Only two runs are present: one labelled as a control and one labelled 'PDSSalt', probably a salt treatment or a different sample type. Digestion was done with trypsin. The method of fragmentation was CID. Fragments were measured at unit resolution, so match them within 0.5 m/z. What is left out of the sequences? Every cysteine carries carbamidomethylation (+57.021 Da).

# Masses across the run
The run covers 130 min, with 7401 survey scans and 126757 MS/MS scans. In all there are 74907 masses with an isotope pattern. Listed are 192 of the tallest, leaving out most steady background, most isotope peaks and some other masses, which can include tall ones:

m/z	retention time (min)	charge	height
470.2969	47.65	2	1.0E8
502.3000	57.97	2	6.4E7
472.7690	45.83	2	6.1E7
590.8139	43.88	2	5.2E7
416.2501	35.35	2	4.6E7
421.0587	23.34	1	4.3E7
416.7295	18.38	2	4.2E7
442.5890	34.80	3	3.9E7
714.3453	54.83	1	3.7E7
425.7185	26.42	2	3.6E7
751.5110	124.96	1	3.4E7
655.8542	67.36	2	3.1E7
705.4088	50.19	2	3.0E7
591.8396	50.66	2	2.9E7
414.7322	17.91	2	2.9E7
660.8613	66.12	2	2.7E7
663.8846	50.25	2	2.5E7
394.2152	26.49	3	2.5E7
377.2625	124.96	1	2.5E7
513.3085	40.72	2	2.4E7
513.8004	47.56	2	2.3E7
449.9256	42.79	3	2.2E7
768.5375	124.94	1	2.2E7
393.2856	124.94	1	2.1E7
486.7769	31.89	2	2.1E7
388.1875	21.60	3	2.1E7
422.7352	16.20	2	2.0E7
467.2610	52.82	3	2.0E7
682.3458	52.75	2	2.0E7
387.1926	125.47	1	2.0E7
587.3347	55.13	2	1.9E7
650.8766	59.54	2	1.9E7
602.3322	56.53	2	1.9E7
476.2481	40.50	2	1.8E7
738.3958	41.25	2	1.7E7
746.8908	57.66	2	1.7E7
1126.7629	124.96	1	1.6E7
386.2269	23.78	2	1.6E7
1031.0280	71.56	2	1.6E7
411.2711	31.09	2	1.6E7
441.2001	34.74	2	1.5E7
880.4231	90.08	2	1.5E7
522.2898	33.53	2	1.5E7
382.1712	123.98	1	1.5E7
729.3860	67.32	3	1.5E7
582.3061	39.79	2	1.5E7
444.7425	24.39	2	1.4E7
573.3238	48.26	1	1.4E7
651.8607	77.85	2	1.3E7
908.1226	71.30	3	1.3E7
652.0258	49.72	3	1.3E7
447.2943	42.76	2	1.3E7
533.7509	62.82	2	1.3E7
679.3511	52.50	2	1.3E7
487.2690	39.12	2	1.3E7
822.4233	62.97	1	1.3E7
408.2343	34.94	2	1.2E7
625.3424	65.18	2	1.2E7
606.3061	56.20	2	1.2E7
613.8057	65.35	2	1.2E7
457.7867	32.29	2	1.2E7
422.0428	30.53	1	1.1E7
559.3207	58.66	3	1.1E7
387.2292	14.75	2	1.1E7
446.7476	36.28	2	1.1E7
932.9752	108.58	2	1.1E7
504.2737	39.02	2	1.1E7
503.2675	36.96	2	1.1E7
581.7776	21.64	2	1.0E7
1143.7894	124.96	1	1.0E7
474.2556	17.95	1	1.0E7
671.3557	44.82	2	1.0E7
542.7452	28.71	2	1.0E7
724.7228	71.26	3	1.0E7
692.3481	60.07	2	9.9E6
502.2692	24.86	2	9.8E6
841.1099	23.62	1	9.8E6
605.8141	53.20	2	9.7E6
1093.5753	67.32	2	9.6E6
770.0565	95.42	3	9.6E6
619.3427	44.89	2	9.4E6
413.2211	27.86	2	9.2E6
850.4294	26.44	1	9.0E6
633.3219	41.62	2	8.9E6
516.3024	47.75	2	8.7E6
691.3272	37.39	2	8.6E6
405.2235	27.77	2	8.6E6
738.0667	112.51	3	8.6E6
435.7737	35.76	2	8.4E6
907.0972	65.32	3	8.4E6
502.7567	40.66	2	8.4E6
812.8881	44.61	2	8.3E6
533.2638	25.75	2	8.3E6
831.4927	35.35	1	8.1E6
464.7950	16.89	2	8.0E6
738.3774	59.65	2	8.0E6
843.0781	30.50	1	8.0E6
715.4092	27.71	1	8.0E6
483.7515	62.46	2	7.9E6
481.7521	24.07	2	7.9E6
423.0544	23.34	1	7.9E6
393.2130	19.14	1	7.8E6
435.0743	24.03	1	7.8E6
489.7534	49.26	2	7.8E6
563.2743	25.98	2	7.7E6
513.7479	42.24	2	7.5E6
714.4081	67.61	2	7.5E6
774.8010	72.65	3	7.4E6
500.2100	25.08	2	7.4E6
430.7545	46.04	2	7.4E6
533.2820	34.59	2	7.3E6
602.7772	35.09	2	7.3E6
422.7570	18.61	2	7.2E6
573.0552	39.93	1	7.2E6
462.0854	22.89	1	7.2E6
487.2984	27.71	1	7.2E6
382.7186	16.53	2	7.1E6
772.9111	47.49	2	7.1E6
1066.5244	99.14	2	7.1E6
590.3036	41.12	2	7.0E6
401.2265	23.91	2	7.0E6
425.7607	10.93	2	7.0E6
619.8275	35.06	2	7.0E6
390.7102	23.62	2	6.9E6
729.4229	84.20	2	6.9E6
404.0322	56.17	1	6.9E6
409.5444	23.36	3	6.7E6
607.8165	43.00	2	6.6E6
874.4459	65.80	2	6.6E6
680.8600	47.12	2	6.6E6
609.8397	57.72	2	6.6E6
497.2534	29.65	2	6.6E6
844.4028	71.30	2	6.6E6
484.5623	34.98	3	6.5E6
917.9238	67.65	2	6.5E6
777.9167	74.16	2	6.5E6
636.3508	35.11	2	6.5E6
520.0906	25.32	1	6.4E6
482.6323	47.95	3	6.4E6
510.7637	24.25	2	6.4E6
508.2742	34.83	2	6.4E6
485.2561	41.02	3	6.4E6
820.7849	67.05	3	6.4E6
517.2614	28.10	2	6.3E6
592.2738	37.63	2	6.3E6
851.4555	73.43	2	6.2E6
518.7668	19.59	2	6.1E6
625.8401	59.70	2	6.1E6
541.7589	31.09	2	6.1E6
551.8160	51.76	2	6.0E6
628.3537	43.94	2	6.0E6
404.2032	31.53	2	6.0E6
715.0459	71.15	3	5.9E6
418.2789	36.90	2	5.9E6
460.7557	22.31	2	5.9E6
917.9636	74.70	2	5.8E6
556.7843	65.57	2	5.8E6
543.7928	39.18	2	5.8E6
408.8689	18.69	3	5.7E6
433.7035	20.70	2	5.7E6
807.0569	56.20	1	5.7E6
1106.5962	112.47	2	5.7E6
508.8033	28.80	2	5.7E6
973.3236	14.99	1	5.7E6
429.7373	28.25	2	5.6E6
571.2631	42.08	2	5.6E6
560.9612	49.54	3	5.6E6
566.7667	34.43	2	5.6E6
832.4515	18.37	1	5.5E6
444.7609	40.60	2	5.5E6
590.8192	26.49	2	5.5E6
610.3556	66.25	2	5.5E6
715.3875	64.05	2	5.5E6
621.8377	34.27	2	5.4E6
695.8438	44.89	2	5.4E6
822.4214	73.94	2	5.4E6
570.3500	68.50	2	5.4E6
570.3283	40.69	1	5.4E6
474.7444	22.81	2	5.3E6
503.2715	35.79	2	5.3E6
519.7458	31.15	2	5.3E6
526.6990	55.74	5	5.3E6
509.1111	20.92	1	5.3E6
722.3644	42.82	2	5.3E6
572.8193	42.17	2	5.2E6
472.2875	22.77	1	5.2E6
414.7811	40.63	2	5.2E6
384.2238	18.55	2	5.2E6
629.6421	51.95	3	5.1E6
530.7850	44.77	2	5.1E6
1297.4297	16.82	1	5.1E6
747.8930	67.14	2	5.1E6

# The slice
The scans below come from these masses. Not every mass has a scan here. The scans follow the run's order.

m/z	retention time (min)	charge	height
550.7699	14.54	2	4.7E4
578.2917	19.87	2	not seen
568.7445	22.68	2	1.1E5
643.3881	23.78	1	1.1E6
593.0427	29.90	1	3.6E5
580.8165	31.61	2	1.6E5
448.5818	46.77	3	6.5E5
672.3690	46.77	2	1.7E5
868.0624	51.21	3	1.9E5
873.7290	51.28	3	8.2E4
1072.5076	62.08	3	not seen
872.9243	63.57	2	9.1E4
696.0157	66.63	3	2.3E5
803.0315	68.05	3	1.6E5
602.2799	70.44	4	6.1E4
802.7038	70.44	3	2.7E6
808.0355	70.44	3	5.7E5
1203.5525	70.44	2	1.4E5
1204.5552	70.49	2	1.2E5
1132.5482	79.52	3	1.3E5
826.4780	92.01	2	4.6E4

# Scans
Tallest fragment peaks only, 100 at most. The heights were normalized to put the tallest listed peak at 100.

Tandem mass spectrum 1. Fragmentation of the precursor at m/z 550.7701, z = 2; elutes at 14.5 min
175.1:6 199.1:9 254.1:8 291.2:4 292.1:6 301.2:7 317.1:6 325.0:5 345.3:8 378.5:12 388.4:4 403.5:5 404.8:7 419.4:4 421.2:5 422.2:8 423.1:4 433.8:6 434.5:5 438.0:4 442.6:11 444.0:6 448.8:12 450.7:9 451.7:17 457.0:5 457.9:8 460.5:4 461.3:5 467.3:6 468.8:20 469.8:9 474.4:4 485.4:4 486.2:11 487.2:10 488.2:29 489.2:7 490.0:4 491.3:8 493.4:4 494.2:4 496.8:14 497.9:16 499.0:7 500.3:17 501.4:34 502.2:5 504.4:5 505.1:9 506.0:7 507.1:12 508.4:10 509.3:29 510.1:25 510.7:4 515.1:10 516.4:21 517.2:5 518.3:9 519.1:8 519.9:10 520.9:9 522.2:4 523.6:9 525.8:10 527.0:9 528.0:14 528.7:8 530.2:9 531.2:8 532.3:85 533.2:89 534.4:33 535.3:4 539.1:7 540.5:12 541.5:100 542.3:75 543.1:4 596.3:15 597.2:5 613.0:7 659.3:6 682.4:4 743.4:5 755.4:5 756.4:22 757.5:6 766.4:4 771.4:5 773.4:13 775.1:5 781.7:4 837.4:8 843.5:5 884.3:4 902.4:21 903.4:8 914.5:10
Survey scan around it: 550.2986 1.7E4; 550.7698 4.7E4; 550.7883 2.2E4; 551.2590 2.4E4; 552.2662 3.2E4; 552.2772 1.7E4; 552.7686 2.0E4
Identified fragments:
  175.1 y1
  488.2 y4
  659.3 y6
  773.4 y7
  902.4 y8
  451.7 y8++
  501.4 y9++
  199.1 b2
  755.4 y7-H2O
  756.4 y7-NH3
  596.3 b6-NH3
  541.5 p-H2O++
  489.2 y4 M+1
  597.2 b6-NH3 M+1
  757.5 y7-NH3 M+1
  903.4 y8 M+1
Suggested sequence: VVENGNPSER
Posterior probability: 0.99

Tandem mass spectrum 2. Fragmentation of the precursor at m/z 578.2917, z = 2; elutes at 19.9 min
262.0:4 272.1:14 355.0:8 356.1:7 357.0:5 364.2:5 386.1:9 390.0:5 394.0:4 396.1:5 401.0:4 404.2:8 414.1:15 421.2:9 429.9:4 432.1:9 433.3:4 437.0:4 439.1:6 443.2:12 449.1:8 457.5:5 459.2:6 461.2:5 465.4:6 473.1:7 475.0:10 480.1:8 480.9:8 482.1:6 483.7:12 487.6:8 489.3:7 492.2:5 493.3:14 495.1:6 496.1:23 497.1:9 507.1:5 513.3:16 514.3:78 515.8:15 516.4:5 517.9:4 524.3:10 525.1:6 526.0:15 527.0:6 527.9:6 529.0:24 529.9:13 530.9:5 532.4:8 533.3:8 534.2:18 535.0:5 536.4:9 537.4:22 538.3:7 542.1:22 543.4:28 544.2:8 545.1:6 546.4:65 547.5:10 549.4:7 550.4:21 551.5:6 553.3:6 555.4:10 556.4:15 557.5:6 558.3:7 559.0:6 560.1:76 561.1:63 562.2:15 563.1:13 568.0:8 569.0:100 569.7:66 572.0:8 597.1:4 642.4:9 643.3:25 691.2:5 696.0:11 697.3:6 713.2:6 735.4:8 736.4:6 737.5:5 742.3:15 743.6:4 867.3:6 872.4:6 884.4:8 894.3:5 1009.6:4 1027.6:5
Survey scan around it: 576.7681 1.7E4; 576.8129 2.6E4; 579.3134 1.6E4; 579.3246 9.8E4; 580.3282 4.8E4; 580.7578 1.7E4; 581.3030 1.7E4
Identified fragments:
  272.1 y2
  443.2 y4
  514.3 y5
  643.3 y6
  742.3 y7
  493.3 y9++
  529.0 y10++
  414.1 b4
  513.3 b5
  642.4 b6
  713.2 b7
  884.4 b9
  396.1 b4-H2O
  495.1 b5-H2O
  867.3 b9-NH3
  386.1 y3 or a4
  569.0 p-H2O++
Suggested sequence: VANEVEAGNPR
Posterior probability: 0.99

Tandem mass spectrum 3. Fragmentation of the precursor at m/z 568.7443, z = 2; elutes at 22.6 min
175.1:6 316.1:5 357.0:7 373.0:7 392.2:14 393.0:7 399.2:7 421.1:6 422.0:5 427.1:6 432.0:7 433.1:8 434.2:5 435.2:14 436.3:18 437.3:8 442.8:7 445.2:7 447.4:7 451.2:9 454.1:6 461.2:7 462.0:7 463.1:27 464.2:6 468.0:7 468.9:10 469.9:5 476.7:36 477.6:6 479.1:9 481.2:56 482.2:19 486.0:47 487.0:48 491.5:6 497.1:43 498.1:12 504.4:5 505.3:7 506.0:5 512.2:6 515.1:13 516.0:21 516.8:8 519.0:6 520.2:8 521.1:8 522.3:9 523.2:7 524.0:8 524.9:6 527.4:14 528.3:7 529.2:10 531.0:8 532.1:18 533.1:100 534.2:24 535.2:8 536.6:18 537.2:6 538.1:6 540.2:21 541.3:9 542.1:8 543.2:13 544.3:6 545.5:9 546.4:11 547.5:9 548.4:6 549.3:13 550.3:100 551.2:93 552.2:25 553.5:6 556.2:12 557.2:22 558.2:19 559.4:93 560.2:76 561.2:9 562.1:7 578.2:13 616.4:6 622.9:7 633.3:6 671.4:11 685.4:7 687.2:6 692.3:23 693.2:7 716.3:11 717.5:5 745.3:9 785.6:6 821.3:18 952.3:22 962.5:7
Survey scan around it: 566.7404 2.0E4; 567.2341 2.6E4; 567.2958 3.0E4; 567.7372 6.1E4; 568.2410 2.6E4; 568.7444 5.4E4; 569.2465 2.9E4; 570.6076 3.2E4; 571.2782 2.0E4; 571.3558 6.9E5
Identified fragments:
  175.1 y1
  392.2 y3
  521.1 y4
  578.2 y5
  692.3 y6
  821.3 y7
  952.3 y8
  476.7 y8++
  316.1 b3
  445.2 b4
  616.4 b6
  745.3 b7
  693.2 y6 M+1
Suggested sequence: LAMENGEGCR
Posterior probability: 0.99

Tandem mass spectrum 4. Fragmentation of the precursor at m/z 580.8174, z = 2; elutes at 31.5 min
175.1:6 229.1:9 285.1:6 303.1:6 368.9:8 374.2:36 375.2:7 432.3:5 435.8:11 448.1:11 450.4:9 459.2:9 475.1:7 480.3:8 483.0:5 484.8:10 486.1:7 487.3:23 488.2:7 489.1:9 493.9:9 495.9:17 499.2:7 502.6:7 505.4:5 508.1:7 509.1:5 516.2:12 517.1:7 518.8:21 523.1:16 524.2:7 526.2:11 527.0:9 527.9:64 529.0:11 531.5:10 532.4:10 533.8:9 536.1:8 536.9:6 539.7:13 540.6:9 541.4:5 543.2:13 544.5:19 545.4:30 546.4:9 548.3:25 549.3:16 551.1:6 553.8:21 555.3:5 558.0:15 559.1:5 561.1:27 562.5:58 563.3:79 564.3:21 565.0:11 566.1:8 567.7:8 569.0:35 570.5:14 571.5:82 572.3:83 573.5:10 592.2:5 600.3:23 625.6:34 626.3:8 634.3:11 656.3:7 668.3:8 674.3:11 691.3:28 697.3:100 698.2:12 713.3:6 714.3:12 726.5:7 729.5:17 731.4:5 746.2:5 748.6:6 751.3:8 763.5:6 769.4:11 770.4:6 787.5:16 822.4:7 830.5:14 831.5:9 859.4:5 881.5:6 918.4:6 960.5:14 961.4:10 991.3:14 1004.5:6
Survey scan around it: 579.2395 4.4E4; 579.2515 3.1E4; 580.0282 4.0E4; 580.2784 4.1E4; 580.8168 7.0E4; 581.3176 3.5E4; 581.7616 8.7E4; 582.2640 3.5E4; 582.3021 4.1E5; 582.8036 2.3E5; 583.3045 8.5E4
Identified fragments:
  175.1 y1
  374.2 y3
  487.3 y4
  600.3 y5
  729.5 y6
  830.5 y7
  459.2 y8++
  1004.5 y9
  531.5 y10++
  432.3 b5
  674.3 b7
  787.5 b8
  285.1 y2-H2O
  543.2 b6-H2O
  656.3 b7-H2O
  769.4 b8-H2O
  571.5 p-H2O++
  375.2 y3 M+1
  488.2 y4 M+1
  770.4 b8-H2O M+1
  831.5 y7 M+1
Suggested sequence: VGSSTELIAQR
Posterior probability: 0.99

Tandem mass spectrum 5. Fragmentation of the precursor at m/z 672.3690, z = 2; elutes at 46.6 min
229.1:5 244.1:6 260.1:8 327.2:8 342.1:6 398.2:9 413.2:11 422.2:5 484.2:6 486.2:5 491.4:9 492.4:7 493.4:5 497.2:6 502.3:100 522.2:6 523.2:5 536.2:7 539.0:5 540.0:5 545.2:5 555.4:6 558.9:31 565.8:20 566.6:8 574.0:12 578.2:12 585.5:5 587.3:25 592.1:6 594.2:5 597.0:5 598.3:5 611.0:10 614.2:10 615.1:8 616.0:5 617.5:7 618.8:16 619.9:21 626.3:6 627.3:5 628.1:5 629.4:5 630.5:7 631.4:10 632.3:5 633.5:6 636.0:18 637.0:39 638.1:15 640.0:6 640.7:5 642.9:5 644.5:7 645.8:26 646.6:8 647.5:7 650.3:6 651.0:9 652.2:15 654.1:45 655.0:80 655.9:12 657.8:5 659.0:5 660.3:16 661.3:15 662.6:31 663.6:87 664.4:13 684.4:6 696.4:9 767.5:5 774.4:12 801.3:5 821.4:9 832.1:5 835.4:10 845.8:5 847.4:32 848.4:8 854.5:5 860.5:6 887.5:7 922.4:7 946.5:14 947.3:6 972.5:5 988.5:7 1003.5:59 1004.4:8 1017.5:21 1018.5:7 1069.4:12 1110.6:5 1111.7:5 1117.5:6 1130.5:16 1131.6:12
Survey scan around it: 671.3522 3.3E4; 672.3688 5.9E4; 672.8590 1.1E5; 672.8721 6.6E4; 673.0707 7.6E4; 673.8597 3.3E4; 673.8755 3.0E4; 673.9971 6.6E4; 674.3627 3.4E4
Identified fragments:
  484.2 y4
  555.4 y5
  684.4 y6
  847.4 y7
  946.5 y8
  1017.5 y9
  1130.5 y10
  565.8 y10++
  327.2 b3
  398.2 b4
  497.2 b5
  660.3 b6
  860.5 b8
  1110.6 b10
  663.6 p-H2O++
  848.4 y7 M+1
  947.3 y8 M+1
  1018.5 y9 M+1
  1131.6 y10 M+1
Suggested sequence: NVLAVYEAHLSK
Posterior probability: 0.99

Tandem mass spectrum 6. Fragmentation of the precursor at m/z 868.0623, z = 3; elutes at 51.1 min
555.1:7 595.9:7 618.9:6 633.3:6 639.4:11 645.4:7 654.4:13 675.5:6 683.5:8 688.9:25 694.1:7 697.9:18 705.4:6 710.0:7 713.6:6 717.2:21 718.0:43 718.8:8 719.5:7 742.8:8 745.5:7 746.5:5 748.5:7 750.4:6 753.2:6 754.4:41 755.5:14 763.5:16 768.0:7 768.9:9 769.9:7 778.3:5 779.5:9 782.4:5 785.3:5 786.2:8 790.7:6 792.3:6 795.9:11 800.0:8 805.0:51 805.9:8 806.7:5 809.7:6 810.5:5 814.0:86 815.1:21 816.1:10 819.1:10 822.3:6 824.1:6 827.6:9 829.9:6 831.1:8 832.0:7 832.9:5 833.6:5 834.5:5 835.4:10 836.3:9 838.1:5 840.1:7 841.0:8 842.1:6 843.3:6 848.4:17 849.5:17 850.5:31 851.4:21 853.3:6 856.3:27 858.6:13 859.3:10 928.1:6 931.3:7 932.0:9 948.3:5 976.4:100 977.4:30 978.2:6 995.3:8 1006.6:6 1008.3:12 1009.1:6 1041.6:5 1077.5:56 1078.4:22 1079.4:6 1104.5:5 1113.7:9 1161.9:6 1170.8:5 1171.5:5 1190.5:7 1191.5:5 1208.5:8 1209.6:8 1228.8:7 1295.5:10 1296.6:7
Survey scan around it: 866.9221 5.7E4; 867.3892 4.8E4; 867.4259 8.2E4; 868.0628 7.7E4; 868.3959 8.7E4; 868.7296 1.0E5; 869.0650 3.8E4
Identified fragments:
  633.3 y6
  976.4 y9
  1077.5 y10
  1208.5 y11
  1295.5 y12
  654.4 b13++
  697.9 b14++
  763.5 b15++
  814.0 b16++
  1113.7 b22++
  639.4 y12-H2O++
  688.9 b14-H2O++
  805.0 b16-H2O++
  977.4 y9 M+1
  1078.4 y10 M+1
  1209.6 y11 M+1
  1296.6 y12 M+1
Suggested sequence: TIQHETVVGEAAASMTPMDNAADDK
Posterior probability: 0.99

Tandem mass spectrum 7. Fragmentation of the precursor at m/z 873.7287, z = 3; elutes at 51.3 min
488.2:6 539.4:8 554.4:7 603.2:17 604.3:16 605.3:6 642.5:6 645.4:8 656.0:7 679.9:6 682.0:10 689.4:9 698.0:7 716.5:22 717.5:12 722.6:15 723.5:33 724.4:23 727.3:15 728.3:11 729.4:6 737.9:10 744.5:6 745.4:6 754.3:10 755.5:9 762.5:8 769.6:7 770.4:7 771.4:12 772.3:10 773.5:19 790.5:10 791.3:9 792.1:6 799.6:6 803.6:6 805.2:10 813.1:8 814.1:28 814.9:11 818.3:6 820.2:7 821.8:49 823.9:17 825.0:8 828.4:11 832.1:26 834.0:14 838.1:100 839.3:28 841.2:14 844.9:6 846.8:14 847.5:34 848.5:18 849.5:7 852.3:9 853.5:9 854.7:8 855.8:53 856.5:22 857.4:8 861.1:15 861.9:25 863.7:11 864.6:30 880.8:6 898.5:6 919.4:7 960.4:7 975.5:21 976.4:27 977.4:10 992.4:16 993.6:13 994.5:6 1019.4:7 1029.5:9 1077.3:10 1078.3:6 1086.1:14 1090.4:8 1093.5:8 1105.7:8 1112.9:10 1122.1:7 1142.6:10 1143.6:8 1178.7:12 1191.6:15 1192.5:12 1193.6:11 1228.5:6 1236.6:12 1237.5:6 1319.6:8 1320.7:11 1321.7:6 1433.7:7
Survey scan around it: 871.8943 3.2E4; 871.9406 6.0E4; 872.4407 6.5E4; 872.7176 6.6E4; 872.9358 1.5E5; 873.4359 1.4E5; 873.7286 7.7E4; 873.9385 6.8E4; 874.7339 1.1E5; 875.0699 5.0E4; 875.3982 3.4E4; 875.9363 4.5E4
Identified fragments:
  976.4 y9
  727.3 y14++
  855.8 y17++
  698.0 b14++
  771.4 b15++
  821.8 b16++
  993.6 b19++
  1086.1 b21++
  1236.6 b12 or b24++
  977.4 y9 M+1
Suggested sequence: TIQHETVVGEAAASM(ox)TPMDNAADDK selected as M+1
Posterior probability: 0.80

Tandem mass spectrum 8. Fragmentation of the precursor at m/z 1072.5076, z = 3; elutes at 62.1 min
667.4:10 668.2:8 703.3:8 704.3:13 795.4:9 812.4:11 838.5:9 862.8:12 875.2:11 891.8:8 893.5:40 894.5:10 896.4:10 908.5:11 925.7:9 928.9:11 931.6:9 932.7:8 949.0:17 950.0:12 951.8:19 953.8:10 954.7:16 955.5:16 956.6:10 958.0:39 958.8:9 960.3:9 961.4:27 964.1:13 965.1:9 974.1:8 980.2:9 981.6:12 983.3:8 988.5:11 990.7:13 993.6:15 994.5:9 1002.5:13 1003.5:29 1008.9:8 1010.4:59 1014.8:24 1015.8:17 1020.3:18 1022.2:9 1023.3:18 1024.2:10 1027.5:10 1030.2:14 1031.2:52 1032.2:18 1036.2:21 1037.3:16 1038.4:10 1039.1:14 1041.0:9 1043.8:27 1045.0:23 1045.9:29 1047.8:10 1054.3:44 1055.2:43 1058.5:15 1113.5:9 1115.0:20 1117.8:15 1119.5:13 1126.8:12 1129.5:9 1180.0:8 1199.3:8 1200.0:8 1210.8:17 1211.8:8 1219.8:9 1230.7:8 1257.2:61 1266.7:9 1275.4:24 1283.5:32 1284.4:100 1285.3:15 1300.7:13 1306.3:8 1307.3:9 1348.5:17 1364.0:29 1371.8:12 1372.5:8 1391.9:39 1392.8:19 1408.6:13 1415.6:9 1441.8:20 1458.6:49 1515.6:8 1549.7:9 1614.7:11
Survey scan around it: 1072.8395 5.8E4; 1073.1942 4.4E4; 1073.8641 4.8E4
Identified fragments:
  667.4 y7
  795.4 y9
  893.5 y20++
  958.0 y21++
  993.6 y22++
  1115.0 y25++
  1284.4 y28++
  1391.9 y30++
  1058.5 b9
  1129.5 b10
  925.7 b18++
  1054.3 b21++
  1408.6 b29++
  1458.6 b30++
  1008.9 y32-H2O+++
Suggested sequence: (ac)-MMESQPLQAATAEPHGAGAADDQAGAPAVVPGK
Posterior probability: 0.99

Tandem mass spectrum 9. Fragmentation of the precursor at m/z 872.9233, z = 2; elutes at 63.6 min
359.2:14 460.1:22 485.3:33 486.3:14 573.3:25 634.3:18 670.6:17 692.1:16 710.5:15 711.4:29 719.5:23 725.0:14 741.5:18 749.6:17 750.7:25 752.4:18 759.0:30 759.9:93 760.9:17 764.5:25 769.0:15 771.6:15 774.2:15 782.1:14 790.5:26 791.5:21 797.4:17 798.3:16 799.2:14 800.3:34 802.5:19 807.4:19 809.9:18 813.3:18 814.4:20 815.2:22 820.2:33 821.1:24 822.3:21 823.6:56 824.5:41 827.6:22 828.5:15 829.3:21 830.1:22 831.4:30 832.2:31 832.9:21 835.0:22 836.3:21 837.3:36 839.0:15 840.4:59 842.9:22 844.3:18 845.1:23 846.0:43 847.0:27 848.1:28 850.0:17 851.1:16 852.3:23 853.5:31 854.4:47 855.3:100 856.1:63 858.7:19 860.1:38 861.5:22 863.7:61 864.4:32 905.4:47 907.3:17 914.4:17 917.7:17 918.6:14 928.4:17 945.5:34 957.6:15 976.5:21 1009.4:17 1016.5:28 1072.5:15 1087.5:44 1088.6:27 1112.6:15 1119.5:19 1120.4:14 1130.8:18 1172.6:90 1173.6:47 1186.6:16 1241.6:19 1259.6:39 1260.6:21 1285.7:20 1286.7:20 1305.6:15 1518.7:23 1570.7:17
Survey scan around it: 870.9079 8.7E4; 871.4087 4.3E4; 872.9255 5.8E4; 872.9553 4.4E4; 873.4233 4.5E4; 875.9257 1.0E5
Identified fragments:
  719.5 y6
  790.5 y7
  905.4 y8
  976.5 y9
  1172.6 y11
  759.0 y14++
  573.3 b5
  840.4 b8
  752.4 b7-NH3
  1009.4 b10-NH3
  863.7 p-H2O++
  1173.6 y11 M+1
Suggested sequence: LDTENPVADAECIVAK
Posterior probability: 0.99

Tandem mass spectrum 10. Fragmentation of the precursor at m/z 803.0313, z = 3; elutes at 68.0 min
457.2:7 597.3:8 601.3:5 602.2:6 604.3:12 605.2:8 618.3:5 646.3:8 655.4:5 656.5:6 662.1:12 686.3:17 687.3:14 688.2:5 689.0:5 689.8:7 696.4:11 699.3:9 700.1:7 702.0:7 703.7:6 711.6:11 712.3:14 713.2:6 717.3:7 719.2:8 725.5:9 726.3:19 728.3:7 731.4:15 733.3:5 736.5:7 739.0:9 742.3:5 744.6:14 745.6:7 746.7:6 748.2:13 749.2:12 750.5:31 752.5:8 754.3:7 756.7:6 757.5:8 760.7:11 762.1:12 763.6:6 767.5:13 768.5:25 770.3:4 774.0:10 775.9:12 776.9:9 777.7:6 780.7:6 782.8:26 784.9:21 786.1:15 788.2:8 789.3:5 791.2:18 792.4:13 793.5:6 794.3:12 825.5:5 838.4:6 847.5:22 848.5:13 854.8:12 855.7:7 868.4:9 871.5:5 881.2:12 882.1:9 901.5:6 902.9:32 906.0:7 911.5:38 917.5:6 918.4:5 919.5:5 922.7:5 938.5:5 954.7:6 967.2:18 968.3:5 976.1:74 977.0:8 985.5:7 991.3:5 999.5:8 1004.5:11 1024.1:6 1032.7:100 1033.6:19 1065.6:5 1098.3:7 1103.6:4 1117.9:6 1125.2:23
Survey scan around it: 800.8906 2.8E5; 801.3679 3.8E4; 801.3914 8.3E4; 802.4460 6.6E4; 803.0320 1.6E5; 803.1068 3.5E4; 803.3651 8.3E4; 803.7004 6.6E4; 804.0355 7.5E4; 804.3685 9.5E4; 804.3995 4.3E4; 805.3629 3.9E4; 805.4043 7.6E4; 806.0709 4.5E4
Identified fragments:
  597.3 y5
  712.3 y6
  604.3 y11++
  662.1 y12++
  726.3 y13++
  847.5 y15++
  911.5 y16++
  976.1 y17++
  1032.7 y18++
  1125.2 y20++
  750.5 y20+++
  457.2 b5
  696.4 b7-H2O
  782.8 y14++ or b15-H2O++
  713.2 y6 M+1
Suggested sequence: SAGQLEQEIEDMGGHLN(deam)AYTSR
Posterior probability: 0.95

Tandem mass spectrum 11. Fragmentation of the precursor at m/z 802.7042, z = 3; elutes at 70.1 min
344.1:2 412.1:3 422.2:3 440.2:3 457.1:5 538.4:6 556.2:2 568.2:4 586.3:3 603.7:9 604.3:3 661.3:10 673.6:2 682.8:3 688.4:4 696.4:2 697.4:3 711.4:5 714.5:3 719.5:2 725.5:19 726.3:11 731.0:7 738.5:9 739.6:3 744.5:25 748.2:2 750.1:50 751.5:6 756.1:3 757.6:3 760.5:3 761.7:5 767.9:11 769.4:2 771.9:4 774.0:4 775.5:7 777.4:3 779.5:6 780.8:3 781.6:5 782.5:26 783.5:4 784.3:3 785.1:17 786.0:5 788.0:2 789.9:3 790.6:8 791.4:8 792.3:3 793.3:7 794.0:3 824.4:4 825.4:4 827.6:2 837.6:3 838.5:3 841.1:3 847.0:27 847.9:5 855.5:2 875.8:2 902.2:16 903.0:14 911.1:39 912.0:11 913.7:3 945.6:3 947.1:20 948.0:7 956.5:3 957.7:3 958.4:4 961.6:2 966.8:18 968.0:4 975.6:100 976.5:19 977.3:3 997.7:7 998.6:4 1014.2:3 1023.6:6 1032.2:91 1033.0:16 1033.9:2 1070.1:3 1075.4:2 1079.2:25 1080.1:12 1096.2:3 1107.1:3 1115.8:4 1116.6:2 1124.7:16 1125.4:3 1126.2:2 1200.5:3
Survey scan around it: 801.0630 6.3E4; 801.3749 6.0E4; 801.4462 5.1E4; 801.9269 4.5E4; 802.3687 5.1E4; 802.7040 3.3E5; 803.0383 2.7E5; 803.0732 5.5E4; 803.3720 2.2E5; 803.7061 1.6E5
Compared with scan 10, the neutral mass is about 0.98 Da lighter. Recurring here: scan 10's y15++, y16++ and y20+++.
Identified fragments:
  711.4 y6
  824.4 y7
  961.6 y8
  603.7 y11++
  661.3 y12++
  782.5 y14++
  847.0 y15++
  911.1 y16++
  975.6 y17++
  1032.2 y18++
  1124.7 y20++
  750.1 y20+++
  586.3 b6
  956.5 b9
  1200.5 b11
Suggested sequence: SAGQLEQEIEDMGGHLNAYTSR
Posterior probability: 0.99

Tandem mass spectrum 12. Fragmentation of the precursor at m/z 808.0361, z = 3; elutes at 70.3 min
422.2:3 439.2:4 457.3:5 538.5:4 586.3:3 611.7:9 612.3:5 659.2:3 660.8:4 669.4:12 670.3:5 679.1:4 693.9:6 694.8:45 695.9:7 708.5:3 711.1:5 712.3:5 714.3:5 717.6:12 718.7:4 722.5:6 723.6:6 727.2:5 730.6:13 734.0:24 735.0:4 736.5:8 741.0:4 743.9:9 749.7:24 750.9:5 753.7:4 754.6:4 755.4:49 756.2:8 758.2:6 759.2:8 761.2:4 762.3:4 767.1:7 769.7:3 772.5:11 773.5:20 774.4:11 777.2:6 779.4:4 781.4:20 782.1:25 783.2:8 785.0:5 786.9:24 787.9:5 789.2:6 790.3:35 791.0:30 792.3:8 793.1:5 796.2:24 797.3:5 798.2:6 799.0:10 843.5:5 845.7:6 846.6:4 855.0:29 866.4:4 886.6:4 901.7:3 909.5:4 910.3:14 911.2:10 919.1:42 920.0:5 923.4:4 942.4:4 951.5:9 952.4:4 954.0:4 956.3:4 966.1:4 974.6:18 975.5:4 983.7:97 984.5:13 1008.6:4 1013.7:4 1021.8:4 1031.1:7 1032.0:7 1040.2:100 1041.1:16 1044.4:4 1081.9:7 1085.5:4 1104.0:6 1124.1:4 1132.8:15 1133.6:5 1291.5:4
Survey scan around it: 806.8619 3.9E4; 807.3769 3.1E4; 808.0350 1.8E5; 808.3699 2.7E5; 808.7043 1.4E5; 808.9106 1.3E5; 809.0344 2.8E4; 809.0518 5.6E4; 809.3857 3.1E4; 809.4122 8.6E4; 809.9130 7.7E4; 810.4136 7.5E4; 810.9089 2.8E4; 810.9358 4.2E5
Against scan 11, this peptide measures about 16.00 Da heavier. The peaks in common include that scan's b6. Shifted by that mass, divided by the ion's charge: that scan's y11++ to 611.7, y12++ to 669.4, y14++ to 790.3, y15++ to 855.0, y16++ to 919.1.
Identified fragments:
  611.7 y11++
  669.4 y12++
  734.0 y13++
  790.3 y14++
  855.0 y15++
  919.1 y16++
  983.7 y17++
  1040.2 y18++
  1132.8 y20++
  755.4 y20+++
  457.3 b5
  586.3 b6
  714.3 b7
  843.5 b8
  1085.5 b10
  781.4 y14-H2O++
  974.6 y17-H2O++
Suggested sequence: SAGQLEQEIEDM(ox)GGHLNAYTSR
Posterior probability: 0.99

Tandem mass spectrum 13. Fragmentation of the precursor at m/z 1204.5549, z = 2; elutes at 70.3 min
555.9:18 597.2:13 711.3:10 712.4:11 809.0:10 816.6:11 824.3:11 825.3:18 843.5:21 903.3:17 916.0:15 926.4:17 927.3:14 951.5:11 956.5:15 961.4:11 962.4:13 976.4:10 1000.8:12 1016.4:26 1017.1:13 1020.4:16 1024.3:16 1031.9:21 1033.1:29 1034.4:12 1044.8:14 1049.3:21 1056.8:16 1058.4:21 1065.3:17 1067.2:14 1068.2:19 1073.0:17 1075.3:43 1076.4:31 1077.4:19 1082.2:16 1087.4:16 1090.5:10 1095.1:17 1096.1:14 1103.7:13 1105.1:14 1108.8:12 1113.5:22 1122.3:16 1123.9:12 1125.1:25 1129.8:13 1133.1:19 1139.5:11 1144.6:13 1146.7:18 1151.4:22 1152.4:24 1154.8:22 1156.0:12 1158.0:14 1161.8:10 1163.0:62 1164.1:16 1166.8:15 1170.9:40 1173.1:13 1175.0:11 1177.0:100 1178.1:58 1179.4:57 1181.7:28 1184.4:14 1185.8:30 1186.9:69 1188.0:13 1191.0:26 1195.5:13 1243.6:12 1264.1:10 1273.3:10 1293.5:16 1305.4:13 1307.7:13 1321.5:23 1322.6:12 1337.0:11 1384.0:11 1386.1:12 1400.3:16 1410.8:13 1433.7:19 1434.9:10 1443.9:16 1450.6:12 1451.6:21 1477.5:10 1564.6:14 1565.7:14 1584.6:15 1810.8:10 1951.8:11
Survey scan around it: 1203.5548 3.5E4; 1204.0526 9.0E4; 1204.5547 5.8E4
Identified fragments:
  597.2 y5
  711.3 y6
  824.3 y7
  961.4 y8
  1075.3 y10
  1321.5 y12
  1450.6 y13
  1031.9 y18++
  843.5 b8
  956.5 b9
  825.3 b8-H2O
  1564.6 b15-H2O
  1076.4 y10 M+1
  1322.6 y12 M+1
  1565.7 b15-H2O M+1
Suggested sequence: SAGQLEQEIEDMGGHLNAYTSR selected as M+2
Posterior probability: 0.98

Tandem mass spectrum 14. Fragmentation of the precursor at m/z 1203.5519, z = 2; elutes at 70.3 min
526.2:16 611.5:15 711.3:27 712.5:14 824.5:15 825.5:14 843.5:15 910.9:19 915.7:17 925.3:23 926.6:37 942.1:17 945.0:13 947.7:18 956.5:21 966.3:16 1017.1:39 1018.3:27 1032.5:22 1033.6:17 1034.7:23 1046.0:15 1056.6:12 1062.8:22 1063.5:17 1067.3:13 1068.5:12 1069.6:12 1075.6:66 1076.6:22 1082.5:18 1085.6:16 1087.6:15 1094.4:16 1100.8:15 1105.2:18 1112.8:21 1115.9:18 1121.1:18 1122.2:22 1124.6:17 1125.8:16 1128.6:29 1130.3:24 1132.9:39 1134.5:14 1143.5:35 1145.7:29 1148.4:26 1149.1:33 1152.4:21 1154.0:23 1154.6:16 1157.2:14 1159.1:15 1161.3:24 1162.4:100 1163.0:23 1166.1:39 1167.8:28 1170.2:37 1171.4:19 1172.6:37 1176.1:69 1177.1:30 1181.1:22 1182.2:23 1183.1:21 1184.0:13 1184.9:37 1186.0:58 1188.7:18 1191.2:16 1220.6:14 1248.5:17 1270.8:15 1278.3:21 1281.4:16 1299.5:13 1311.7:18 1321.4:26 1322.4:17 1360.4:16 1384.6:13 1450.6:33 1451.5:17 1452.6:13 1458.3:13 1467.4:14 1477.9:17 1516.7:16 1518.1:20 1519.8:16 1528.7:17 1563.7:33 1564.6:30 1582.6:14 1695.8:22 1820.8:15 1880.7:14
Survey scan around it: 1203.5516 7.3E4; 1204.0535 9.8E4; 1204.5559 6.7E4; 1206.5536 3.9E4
Same neutral mass as scan 11, at another charge and at about the same time. The peaks in common include scan 11's b9, y6, y7, y16++ and y20++.
Identified fragments:
  526.2 y4
  711.3 y6
  824.5 y7
  1075.6 y10
  1450.6 y13
  1563.7 y14
  1820.8 y16
  910.9 y16++
  1124.6 y20++
  843.5 b8
  956.5 b9
  1085.6 b10
  1695.8 b16
  712.5 y6 M+1
  1076.6 y10 M+1
  1451.5 y13 M+1
  1564.6 y14 M+1
Suggested sequence: SAGQLEQEIEDMGGHLNAYTSR
Posterior probability: 0.90

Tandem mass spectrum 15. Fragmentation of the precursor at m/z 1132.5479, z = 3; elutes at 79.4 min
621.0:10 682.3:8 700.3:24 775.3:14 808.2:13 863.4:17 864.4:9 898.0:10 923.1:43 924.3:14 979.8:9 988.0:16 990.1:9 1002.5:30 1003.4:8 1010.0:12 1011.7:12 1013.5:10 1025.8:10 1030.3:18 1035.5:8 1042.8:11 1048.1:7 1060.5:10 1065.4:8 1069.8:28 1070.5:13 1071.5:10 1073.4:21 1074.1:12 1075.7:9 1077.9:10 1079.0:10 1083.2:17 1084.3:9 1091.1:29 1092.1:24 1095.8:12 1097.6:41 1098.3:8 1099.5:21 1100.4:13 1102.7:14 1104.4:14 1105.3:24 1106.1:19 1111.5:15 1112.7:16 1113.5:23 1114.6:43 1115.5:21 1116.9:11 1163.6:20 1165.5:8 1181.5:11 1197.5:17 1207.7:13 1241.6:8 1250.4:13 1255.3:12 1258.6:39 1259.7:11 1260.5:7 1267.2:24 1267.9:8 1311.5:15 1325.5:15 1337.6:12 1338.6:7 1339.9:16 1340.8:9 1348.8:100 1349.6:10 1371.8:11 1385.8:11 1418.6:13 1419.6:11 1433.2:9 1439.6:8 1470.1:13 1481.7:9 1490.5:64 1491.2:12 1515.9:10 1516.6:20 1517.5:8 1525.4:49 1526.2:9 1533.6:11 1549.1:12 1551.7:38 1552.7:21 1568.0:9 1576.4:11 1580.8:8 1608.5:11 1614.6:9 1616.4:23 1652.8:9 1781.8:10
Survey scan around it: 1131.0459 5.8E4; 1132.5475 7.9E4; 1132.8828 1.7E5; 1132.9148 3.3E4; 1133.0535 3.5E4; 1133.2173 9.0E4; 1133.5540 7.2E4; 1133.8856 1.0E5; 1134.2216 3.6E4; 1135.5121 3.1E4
Identified fragments:
  775.3 y7
  1002.5 y9
  1258.6 y11
  1371.8 y12
  923.1 y16++
  979.8 y17++
  1030.3 y18++
  1116.9 y20++
  1267.2 y23++
  1348.8 y24++
  1490.5 y27++
  700.3 b7
  863.4 b8
  1035.5 b10
  1163.6 b11
  1250.4 b12
  1337.6 b13
  1551.7 b15
  1652.8 b16
  1781.8 b17
  1197.5 b22++
  1525.4 b28++
  1113.5 y10-NH3
  1241.6 y11-NH3
  864.4 b8 M+1
  1003.4 y9 M+1
  1259.7 y11 M+1
  1338.6 b13 M+1
  1552.7 b15 M+1
Suggested sequence: STLDPSVYGDQSSTITEDQIQQNLEEGLTVK
Posterior probability: 0.99

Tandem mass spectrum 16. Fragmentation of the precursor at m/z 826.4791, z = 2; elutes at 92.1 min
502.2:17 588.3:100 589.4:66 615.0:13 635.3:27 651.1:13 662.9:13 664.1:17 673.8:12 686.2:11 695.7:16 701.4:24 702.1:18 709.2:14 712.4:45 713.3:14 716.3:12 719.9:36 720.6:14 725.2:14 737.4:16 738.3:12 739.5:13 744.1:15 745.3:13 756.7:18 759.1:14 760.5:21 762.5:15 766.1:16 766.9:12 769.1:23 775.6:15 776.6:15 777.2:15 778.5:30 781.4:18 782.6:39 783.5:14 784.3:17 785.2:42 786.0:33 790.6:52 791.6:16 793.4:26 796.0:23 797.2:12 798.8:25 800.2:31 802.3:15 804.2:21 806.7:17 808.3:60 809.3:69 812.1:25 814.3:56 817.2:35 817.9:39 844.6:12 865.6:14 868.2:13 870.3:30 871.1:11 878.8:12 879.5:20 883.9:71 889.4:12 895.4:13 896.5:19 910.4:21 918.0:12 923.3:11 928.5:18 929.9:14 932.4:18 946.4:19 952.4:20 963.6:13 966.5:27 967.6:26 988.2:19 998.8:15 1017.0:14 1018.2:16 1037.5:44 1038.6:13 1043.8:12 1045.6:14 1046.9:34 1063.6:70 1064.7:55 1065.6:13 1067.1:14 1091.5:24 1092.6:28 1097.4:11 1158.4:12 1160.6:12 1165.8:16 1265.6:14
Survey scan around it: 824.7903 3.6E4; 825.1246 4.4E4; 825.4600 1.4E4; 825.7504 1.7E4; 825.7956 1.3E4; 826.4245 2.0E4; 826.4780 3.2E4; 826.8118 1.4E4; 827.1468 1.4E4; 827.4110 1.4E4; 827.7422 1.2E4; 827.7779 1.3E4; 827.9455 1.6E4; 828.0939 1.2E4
Identified fragments:
  588.3 y6
  701.4 y7
  814.3 y8
  928.5 y9
  1091.5 y10
  719.9 y13++
  1063.6 b9
  1160.6 b10
  932.4 b8-H2O
  1045.6 b9-H2O
  817.2 p-H2O++
  1064.7 b9 M+1
Suggested sequence: VLFSLYNLLPSLSGK selected as M+1
Posterior probability: 0.99

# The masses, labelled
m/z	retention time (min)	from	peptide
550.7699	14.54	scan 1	VVENGNPSER
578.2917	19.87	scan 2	VANEVEAGNPR
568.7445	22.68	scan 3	LAMENGEGCR
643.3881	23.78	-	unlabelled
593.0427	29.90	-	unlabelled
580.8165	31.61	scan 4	VGSSTELIAQR
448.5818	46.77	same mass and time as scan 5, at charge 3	NVLAVYEAHLSK
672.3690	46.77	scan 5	NVLAVYEAHLSK
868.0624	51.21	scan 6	TIQHETVVGEAAASMTPMDNAADDK
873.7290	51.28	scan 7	TIQHETVVGEAAASM(ox)TPMDNAADDK selected as M+1 (uncertain)
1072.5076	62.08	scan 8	(ac)-MMESQPLQAATAEPHGAGAADDQAGAPAVVPGK
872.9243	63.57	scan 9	LDTENPVADAECIVAK
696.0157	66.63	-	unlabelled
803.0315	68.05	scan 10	SAGQLEQEIEDMGGHLN(deam)AYTSR
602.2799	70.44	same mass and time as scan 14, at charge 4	SAGQLEQEIEDMGGHLNAYTSR
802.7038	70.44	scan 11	SAGQLEQEIEDMGGHLNAYTSR
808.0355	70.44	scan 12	SAGQLEQEIEDM(ox)GGHLNAYTSR
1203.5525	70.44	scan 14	SAGQLEQEIEDMGGHLNAYTSR
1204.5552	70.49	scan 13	SAGQLEQEIEDMGGHLNAYTSR selected as M+2
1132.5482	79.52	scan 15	STLDPSVYGDQSSTITEDQIQQNLEEGLTVK
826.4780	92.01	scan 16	VLFSLYNLLPSLSGK selected as M+1